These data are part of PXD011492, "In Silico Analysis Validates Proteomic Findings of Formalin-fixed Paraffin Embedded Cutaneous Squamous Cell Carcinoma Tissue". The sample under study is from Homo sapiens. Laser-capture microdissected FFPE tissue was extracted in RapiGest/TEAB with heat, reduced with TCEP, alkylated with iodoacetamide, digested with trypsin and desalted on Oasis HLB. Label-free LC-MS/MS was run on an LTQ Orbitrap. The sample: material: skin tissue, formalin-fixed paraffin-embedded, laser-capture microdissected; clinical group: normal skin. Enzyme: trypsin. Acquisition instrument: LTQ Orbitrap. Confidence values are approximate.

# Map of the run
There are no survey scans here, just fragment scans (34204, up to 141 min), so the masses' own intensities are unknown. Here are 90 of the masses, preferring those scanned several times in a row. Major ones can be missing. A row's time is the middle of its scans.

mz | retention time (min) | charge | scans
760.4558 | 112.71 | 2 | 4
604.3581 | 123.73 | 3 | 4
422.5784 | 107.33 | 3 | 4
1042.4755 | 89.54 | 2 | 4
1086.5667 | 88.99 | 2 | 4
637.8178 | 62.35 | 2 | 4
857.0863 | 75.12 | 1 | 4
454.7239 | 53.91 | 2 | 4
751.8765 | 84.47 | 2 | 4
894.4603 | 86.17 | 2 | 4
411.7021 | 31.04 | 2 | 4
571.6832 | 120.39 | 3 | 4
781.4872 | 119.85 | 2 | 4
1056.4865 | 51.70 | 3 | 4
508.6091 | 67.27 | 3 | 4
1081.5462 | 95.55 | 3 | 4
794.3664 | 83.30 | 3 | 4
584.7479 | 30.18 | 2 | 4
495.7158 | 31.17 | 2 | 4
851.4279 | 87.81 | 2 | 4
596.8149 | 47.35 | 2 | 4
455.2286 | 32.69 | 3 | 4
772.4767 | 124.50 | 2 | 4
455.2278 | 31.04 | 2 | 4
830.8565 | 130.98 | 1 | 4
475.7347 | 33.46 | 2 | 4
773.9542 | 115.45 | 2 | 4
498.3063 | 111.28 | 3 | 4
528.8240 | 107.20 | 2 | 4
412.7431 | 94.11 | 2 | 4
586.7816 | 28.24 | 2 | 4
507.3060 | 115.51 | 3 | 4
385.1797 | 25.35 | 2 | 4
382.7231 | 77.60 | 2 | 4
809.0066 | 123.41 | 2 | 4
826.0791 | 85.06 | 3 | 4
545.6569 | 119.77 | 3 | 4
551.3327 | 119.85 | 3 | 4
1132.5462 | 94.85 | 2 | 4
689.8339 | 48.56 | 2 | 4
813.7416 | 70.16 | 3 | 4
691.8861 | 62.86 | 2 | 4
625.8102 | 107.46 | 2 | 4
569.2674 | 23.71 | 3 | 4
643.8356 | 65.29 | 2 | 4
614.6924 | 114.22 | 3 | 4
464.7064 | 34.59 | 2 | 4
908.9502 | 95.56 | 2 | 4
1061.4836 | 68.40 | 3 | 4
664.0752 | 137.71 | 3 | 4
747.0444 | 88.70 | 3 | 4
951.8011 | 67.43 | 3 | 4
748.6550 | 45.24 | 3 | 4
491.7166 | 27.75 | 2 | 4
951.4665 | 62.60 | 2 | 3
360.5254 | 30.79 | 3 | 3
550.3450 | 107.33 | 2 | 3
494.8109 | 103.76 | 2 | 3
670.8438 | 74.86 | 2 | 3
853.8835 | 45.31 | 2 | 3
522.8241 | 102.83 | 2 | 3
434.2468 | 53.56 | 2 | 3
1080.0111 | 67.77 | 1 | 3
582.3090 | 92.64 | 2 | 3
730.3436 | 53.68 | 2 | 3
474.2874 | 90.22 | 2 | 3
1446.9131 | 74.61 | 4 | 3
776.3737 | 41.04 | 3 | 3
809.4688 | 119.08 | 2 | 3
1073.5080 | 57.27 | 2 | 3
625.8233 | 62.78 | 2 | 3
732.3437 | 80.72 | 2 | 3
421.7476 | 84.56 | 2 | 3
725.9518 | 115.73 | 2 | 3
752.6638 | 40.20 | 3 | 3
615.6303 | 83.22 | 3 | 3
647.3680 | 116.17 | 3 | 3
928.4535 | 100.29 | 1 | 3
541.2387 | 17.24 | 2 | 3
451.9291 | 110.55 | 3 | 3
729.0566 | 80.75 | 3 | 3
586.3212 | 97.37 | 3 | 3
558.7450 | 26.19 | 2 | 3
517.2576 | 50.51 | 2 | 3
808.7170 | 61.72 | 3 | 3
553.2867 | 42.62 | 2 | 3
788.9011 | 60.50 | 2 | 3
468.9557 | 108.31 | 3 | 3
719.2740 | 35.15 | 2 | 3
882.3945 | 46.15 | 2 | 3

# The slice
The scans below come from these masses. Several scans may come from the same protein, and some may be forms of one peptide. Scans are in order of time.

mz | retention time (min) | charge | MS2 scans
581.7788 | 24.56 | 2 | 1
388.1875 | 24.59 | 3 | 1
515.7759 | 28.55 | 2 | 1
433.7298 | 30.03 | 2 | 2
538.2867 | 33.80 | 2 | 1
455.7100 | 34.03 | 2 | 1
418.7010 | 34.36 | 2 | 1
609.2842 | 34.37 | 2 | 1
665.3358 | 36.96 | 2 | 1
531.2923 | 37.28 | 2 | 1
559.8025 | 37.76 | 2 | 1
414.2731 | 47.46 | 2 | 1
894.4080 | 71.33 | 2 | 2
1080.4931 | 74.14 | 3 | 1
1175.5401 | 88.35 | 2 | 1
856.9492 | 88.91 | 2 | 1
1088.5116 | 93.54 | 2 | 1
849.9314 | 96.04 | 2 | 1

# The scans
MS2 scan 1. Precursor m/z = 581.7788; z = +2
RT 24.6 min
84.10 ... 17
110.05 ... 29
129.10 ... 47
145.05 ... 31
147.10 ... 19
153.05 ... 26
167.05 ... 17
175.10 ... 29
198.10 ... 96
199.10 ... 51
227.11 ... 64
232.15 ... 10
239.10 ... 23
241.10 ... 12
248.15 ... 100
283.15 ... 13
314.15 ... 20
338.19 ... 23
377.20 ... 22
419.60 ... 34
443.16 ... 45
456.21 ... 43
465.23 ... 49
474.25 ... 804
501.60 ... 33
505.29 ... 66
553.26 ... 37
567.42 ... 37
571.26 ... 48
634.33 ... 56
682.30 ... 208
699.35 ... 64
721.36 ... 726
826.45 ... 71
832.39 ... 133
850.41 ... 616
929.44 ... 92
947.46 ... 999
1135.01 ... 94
Interpretation: GSAPESEKETK
How sure: 0.99
Protein: Mast cell carboxypeptidase A (CPA3, P15088)
Peaks accounted for:
ion	m/z
y1-H2O	129.10
y3	377.20
y8-H2O(2+)	465.23
y4	505.29
int PESEK	571.26
y5	634.33
y6	721.36
y7-H2O	832.39
y7	850.41
y8-H2O	929.44
y8	947.46

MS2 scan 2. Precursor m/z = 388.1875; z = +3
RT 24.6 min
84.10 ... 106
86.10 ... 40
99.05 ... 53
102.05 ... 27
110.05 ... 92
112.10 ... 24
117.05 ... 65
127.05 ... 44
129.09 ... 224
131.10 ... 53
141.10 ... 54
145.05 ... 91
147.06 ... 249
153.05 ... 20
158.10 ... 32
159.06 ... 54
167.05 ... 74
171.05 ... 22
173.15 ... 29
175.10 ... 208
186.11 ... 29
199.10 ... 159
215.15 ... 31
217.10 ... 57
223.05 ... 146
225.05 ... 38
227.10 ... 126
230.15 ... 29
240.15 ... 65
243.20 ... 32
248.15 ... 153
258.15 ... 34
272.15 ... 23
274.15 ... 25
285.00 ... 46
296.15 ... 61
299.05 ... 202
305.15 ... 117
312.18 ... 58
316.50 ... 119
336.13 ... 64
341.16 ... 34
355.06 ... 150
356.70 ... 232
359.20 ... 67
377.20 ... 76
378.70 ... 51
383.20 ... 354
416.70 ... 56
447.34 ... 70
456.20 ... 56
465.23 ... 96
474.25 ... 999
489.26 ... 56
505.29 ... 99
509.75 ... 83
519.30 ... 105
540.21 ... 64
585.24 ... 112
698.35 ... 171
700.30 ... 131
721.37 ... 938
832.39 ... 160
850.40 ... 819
The same neutral mass as scan 1, at another charge and at about the same time. Recurring here: scan 1's y3, y4, y6 and y7.
Interpretation: GSAPESEKETK
How sure: 0.90
Protein: Mast cell carboxypeptidase A (CPA3, P15088)
Peaks accounted for:
ion	m/z
y2-H2O	230.15
y3	377.20
y7-H2O(2+)	416.70
y8-H2O(2+)	465.23
y4	505.29
y9(2+)	509.75
int PESEKE	700.30
y6	721.37
y7-H2O	832.39
y7	850.40

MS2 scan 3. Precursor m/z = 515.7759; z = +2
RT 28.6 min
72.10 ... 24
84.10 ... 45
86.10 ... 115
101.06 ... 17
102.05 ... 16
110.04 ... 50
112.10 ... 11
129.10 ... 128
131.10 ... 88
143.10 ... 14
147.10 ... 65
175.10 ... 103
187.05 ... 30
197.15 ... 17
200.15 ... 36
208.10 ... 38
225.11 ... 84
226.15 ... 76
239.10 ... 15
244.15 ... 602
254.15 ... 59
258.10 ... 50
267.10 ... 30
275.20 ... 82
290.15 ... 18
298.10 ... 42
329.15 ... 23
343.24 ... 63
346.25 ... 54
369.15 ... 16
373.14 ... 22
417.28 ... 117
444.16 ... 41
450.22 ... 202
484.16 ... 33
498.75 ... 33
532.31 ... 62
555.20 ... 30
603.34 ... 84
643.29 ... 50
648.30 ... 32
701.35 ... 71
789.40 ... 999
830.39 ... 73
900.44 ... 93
Interpretation: LQGEADAAKK
How sure: 0.99
Protein: Keratin, type II cytoskeletal 79 (KRT79, Q5XKE5) (or a close relative)
Peaks accounted for:
ion	m/z
y3	346.25
y4	417.28
y5	532.31
y6	603.34
y8	789.40
y9-NH3	900.44

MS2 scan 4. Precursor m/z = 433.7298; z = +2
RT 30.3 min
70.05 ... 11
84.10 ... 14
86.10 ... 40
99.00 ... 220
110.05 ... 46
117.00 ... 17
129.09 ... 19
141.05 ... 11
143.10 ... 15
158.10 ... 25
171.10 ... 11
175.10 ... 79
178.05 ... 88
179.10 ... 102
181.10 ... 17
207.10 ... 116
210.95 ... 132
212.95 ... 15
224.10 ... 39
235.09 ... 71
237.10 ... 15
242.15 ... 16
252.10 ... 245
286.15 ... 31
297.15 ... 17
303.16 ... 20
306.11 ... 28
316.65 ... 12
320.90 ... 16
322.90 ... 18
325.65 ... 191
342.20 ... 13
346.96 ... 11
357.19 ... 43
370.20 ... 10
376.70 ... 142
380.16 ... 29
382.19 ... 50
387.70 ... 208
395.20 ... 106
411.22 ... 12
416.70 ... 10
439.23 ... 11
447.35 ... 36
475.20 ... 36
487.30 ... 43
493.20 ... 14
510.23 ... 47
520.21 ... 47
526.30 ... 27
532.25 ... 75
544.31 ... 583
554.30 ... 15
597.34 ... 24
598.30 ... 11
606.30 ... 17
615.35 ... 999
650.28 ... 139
Interpretation: HGGAGSPRK
How sure: 0.35
Protein: Isoform 7 of Cytoplasmic polyadenylation element-binding protein 2 (CPEB2, Q7Z5Q1-8), if the peptide is right
Peaks accounted for:
ion	m/z
y4	487.30
y5	544.31
y6-H2O	597.34
y6	615.35

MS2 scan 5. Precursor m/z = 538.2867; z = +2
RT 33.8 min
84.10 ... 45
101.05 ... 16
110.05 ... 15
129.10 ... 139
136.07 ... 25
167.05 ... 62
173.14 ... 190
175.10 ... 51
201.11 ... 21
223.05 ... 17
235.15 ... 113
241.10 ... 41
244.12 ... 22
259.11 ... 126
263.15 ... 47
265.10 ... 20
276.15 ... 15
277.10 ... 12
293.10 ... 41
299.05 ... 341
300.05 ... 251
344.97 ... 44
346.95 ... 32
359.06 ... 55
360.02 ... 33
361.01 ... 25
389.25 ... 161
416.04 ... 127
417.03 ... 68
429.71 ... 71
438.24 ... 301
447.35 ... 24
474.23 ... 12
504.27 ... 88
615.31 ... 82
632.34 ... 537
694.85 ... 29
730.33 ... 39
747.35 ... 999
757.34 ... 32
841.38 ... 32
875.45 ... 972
Interpretation: TVKDQDITR
How sure: 0.99
Protein: Desmoplakin (DSP, P15924)
Peaks accounted for:
ion	m/z
y3	389.25
y7-NH3(2+)	429.71
y4	504.27
y5-NH3	615.31
y5	632.34
y6-NH3	730.33
y6	747.35
y7	875.45

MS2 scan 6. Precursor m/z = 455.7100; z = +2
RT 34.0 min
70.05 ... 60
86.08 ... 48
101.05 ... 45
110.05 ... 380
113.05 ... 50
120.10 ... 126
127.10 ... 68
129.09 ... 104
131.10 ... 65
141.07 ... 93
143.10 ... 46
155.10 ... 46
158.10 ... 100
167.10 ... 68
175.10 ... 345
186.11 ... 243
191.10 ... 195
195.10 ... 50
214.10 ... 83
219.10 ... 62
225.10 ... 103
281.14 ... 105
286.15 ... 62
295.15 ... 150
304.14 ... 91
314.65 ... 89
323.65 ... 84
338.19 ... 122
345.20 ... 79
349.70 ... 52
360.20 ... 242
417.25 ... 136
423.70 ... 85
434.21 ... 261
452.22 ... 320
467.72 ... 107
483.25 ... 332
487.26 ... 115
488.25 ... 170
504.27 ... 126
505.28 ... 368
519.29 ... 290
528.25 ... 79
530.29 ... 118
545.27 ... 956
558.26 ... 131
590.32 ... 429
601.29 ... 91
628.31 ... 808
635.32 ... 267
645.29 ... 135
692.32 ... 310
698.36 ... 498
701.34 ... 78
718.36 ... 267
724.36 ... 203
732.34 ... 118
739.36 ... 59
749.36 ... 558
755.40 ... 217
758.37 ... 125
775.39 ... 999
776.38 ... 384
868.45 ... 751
Interpretation: AFM[Oxidation]GQGAGR
How sure: 0.90
Protein: Keratin, type II cytoskeletal 79 (KRT79, Q5XKE5) (or a close relative)
Peaks accounted for:
ion	m/z
y3-NH3	286.15
y4	360.20
y5	488.25
y6-NH3	528.25
y6	545.27
y7	692.32

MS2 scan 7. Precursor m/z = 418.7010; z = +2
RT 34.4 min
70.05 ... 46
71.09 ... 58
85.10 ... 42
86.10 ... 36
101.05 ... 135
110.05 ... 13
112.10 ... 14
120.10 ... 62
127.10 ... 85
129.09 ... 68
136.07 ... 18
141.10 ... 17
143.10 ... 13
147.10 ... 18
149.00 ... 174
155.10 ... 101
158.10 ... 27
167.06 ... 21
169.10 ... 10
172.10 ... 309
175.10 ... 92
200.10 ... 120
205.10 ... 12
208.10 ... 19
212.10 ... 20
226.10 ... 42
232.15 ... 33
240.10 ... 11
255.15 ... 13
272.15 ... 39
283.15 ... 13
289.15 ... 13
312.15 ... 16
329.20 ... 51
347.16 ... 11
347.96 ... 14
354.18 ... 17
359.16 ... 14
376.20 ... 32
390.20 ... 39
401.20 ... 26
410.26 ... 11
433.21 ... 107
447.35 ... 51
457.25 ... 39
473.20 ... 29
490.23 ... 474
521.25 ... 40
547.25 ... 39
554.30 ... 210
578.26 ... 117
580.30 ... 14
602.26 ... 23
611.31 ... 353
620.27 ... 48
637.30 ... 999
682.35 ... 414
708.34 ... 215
Interpretation: QAHHTDK
How sure: 0.45
Protein: Protein-glutamine gamma-glutamyltransferase E (TGM3, Q08188), if the peptide is right
Peaks accounted for:
ion	m/z
b2	200.10
y5-NH3	620.27
y5	637.30
y6	708.34

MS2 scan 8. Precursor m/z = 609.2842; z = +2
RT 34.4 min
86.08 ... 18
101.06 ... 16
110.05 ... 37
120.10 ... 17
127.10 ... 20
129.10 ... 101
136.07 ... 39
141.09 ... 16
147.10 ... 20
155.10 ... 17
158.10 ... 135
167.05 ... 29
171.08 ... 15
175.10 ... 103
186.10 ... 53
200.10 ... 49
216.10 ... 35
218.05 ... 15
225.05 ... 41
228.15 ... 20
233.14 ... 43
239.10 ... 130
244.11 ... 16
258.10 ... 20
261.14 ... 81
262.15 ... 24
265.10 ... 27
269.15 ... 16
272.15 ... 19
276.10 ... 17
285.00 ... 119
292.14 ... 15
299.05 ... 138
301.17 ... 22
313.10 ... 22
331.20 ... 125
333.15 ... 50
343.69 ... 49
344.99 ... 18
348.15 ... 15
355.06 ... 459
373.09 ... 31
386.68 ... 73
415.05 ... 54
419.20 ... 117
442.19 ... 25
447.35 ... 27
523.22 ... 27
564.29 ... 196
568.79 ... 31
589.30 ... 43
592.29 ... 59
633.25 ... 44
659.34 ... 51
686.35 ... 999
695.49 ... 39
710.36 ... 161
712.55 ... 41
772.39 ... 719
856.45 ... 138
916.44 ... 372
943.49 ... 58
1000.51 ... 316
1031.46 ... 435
Interpretation: GC[Carbamidomethyl]GSGLPGKNDR
How sure: 0.90
Protein: Ly6/PLAUR domain-containing protein 3 (LYPD3, O95274)
Peaks accounted for:
ion	m/z
y6(2+)	343.69
y5	589.30
y6	686.35
y8	856.45
y9	943.49
y10	1000.51

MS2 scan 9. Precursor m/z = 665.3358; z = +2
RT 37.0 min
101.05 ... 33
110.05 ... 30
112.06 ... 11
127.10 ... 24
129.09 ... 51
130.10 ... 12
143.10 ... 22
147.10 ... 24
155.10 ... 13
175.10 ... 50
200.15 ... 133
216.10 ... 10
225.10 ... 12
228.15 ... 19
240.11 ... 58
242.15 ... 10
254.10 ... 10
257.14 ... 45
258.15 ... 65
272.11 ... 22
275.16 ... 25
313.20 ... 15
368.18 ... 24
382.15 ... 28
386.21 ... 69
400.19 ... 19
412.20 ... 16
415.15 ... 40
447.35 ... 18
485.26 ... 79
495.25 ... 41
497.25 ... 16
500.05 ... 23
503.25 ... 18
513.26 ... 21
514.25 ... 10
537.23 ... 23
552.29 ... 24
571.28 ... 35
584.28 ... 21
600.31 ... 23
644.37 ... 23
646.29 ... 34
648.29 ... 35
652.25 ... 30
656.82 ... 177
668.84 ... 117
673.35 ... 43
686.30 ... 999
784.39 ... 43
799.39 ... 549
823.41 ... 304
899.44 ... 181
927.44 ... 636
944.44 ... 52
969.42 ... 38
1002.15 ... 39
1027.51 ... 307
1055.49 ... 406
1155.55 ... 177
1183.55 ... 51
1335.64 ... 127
Interpretation: [Carbamidomethyl]-RVEEDIQQQK
How sure: 0.55
Protein: Desmoplakin (DSP, P15924), if the peptide is right
Peaks accounted for:
ion	m/z
y2-NH3	258.15
b2	313.20
y3-NH3	386.21
b6(2+)	400.19
y4-NH3	514.25
b4	571.28
y5	644.37
precursor-NH3(2+)	656.82
b5	686.30
b6	799.39
b7	927.44
a8	1027.51
b8	1055.49
b9	1183.55

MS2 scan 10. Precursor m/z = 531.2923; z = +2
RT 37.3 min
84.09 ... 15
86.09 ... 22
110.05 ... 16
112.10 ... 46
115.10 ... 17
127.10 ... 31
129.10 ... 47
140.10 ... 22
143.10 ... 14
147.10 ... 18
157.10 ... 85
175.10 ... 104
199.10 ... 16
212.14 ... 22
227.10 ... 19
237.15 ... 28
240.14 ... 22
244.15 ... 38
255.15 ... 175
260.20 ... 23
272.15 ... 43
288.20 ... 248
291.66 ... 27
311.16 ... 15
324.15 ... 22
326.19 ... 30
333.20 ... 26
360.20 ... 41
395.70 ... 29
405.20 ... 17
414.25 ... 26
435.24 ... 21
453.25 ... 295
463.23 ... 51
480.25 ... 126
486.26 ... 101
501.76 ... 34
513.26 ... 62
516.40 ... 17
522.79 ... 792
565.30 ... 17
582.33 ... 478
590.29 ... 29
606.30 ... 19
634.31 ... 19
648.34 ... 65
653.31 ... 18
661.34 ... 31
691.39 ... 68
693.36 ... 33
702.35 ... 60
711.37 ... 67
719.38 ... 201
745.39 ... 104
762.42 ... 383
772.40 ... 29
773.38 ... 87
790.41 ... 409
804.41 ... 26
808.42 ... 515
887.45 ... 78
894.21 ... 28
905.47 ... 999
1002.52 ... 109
Interpretation: RPPEPAAAPR
How sure: 0.99
Protein: Fibulin-2 (FBLN2, P98095)
Peaks accounted for:
ion	m/z
int PE	227.10
y2-NH3	255.15
int PPE	324.15
y3-NH3	326.19
b3-H2O	333.20
b7(2+)	360.20
b8(2+)	395.70
y4	414.25
b9-H2O(2+)	435.24
y9(2+)	453.25
b4-NH3	463.23
b4	480.25
precursor-NH3(2+)	522.79
y6-NH3	565.30
y6	582.33
b6	648.34
a7	691.39
y7-H2O	693.36
b7-NH3	702.35
y7	711.37
b7	719.38
a8	762.42
b8-H2O	772.40
b8-NH3	773.38
b8	790.41
y8	808.42
b9	887.45
y9	905.47

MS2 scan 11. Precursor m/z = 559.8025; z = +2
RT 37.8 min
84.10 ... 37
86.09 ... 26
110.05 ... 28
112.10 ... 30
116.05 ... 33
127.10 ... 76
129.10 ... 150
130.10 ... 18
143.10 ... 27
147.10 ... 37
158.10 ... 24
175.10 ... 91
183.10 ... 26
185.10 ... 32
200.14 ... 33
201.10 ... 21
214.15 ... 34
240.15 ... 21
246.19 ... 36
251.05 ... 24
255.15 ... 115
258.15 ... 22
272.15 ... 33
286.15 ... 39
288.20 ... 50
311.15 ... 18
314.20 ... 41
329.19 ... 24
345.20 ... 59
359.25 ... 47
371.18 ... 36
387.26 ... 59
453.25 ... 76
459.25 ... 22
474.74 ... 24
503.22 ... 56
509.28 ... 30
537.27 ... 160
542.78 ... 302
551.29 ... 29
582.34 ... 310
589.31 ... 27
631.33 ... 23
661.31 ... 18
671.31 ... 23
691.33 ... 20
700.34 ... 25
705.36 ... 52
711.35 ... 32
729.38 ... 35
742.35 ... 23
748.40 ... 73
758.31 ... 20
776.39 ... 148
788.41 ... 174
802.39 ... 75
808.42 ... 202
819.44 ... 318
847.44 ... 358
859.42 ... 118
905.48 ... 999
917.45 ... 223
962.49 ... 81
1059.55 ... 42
Relative to scan 10, this peptide measures about 57.02 Da heavier. The peaks in common include scan 10's y6, y8, y9 and y9(2+). Shifted by that mass: that scan's b4 to 537.27, b6 to 705.36, b7 to 776.39, b8 to 847.44.
Interpretation: [Carbamidomethyl]-RPPEPAAAPR
How sure: 0.80
Protein: Fibulin-2 (FBLN2, P98095), if the peptide is right
Peaks accounted for:
ion	m/z
y2-NH3	255.15
y9(2+)	453.25
a4	509.28
b4	537.27
precursor-NH3(2+)	551.29
y6	582.34
b6	705.36
a7	748.40
b7	776.39
y8	808.42
a8	819.44
b8	847.44
y9	905.48

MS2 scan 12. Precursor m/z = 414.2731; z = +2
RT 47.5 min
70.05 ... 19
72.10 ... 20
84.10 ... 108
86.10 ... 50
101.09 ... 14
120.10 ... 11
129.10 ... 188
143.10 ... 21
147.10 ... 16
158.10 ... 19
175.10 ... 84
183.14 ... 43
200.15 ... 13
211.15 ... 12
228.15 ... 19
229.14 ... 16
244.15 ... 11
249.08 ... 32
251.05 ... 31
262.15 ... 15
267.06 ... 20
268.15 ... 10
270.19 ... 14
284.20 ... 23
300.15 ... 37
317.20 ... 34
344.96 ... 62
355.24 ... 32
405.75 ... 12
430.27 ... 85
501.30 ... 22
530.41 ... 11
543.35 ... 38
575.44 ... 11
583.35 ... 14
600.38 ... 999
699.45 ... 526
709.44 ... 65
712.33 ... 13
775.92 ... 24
Interpretation: none found

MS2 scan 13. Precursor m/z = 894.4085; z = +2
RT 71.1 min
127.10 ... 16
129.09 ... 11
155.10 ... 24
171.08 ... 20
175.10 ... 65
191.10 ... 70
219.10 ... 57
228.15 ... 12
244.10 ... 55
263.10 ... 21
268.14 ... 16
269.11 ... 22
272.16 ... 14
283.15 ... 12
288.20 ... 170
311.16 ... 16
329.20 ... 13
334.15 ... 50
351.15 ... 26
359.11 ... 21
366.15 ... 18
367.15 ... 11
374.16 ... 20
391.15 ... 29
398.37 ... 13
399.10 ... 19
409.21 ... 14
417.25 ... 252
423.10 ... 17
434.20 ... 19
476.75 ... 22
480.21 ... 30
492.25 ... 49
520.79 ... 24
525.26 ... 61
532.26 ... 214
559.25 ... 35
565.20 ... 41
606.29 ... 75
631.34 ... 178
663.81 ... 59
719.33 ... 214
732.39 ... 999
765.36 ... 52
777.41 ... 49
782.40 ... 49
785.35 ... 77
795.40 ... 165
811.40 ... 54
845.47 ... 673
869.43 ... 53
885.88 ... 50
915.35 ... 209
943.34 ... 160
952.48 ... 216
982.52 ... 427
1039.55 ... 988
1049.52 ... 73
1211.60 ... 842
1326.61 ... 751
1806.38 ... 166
Interpretation: AFDQDGDGHITVDELR
How sure: 0.99
Protein: Calmodulin-like protein 5 (CALML5, Q9NZT1)
Peaks accounted for:
ion	m/z
int FD	263.10
y2	288.20
y3	417.25
y4	532.26
y11(2+)	606.29
y5	631.34
y12(2+)	663.81
y13-NH3(2+)	719.33
y6	732.39
y14(2+)	785.35
y7	845.47
precursor-NH3(2+)	885.88
a9	915.35
b9	943.34
y8	982.52
y9	1039.55
y11	1211.60
y12	1326.61

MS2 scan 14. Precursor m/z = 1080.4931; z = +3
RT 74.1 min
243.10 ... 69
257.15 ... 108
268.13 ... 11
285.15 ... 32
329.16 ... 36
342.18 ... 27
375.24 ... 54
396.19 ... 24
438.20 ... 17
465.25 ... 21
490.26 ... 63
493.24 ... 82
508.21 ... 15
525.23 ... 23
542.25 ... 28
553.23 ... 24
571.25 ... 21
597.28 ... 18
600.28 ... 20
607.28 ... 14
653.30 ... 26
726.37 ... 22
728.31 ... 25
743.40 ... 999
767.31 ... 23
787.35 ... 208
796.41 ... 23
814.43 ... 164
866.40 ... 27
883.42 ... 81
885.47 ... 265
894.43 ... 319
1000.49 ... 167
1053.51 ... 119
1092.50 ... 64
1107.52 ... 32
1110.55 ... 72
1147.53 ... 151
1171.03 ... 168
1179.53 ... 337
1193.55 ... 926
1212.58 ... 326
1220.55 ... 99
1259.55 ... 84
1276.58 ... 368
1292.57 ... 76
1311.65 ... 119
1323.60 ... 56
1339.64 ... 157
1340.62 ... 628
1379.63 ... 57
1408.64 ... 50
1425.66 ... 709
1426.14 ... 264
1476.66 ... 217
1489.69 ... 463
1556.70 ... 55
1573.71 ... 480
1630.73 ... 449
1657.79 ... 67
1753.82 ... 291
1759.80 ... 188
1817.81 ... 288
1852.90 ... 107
Interpretation: HEEEMNALRGQVGGEINVEM[Oxidation]DAAPGVDLSR
How sure: 0.90
Protein: Keratin, type I cytoskeletal 17 (KRT17, Q04695) (or a close relative)
Peaks accounted for:
ion	m/z
int GQVG	342.18
y4	490.26
y7-NH3	726.37
y7	743.40
y8-H2O	796.41
y8	814.43
y16(2+)	866.40
y9	885.47
y10	1000.49
b9-H2O	1092.50
y11	1147.53
y12-CH4SO	1212.58
y12-NH3	1259.55
y12	1276.58
y13-CH4SO	1311.65
y14	1489.69

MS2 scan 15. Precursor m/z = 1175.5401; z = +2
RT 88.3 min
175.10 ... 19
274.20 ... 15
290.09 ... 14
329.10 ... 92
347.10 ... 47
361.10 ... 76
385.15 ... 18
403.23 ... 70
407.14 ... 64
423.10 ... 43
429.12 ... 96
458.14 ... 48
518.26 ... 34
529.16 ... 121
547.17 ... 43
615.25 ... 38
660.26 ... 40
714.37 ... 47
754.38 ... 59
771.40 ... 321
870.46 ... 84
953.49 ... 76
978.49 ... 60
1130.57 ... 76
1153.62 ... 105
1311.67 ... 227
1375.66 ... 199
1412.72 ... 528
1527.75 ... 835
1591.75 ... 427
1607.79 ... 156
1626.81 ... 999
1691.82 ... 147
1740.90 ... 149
Interpretation: EGC[Carbamidomethyl]EAIVDTGTSLM[Oxidation]VGPVDEVR
How sure: 0.90
Protein: Cathepsin D (CTSD, P07339)
Peaks accounted for:
ion	m/z
b3	347.10
y3	403.23
b4-H2O	458.14
y4	518.26
b5-H2O	529.16
b5	547.17
b6	660.26
y6	714.37
y7-NH3	754.38
y7	771.40
y8	870.46
y10	1130.57
y11-CH4SO	1153.62
y13	1375.66
y15-CH4SO	1527.75
y15	1591.75
y16-CH4SO	1626.81

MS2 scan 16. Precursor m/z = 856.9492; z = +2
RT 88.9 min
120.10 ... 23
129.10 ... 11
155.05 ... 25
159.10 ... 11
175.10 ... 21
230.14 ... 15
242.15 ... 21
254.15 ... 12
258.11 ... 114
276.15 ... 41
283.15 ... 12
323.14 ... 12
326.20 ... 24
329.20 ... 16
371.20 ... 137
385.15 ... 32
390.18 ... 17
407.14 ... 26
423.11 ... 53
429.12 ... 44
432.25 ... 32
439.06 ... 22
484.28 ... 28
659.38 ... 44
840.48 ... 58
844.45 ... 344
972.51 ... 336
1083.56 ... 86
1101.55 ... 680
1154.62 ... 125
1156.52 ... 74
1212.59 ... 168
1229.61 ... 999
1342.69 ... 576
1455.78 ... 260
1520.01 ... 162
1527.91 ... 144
Interpretation: WALLQEQGQNLGVTR
How sure: 0.99
Protein: Keratin, type II cytoskeletal 79 (KRT79, Q5XKE5) (or a close relative)
Peaks accounted for:
ion	m/z
b3	371.20
y4	432.25
b4	484.28
y8	844.45
y9	972.51
y10	1101.55
y11-NH3	1212.59
y11	1229.61
y12	1342.69
y13	1455.78

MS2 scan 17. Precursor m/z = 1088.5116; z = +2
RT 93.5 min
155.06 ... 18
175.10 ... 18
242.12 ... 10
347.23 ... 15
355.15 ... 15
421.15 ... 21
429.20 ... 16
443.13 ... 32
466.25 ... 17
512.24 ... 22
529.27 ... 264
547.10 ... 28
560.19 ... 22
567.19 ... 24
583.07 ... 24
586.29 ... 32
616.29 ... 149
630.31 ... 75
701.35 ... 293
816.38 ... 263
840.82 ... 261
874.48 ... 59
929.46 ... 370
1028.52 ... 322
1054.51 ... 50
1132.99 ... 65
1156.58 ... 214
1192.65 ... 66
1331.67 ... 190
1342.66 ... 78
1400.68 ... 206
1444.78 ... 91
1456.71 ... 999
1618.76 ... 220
Interpretation: SDLGPSYGGWQVLDATPQER
How sure: 0.90
Protein: Protein-glutamine gamma-glutamyltransferase E (TGM3, Q08188)
Peaks accounted for:
ion	m/z
b4-H2O	355.15
y4-NH3	512.24
y4	529.27
y5	630.31
y6	701.35
y7	816.38
y8	929.46
y9	1028.52
y10	1156.58
y11	1342.66
y13	1456.71

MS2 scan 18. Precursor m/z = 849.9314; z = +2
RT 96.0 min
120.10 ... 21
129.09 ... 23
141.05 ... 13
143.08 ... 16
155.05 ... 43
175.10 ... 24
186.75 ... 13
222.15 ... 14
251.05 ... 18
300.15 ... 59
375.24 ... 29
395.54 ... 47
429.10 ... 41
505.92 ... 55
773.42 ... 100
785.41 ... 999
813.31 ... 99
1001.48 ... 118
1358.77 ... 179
Interpretation: LGELWVTDPTPDSLR
How sure: 0.90
Protein: Tenascin-X (TNXB, P22105)
Peaks accounted for:
ion	m/z
b3	300.15
y3	375.24
y7	785.41
y9	1001.48

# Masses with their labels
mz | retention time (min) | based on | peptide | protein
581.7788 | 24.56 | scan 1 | GSAPESEKETK | CPA3
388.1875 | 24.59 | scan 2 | GSAPESEKETK | CPA3
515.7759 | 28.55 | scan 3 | LQGEADAAKK | KRT79 (or a close relative)
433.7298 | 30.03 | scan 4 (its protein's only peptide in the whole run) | HGGAGSPRK (only a guess) | CPEB2, if the peptide is right (rests on one peptide)
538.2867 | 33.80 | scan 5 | TVKDQDITR | DSP
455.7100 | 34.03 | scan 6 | AFM[Oxidation]GQGAGR | KRT79 (or a close relative)
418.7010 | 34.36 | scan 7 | QAHHTDK (only a guess) | TGM3, if the peptide is right
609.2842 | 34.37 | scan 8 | GC[Carbamidomethyl]GSGLPGKNDR | LYPD3
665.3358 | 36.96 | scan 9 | [Carbamidomethyl]-RVEEDIQQQK (uncertain) | DSP, if the peptide is right
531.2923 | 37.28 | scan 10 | RPPEPAAAPR | FBLN2
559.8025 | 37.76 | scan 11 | [Carbamidomethyl]-RPPEPAAAPR (uncertain) | FBLN2, if the peptide is right
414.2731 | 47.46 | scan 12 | not assigned | -
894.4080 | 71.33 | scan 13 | AFDQDGDGHITVDELR | CALML5
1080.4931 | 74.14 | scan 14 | HEEEMNALRGQVGGEINVEM[Oxidation]DAAPGVDLSR | KRT17 (or a close relative)
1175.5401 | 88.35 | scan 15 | EGC[Carbamidomethyl]EAIVDTGTSLM[Oxidation]VGPVDEVR | CTSD
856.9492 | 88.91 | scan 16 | WALLQEQGQNLGVTR | KRT79 (or a close relative)
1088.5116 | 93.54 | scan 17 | SDLGPSYGGWQVLDATPQER | TGM3
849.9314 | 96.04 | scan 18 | LGELWVTDPTPDSLR | TNXB

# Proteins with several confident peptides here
- Scans 3, 6 and 16: 3 peptides of Keratin, type II cytoskeletal 79 (KRT79, Q5XKE5). These scans cover residues 94-102, 174-188 and 372-381 of its 535 residues.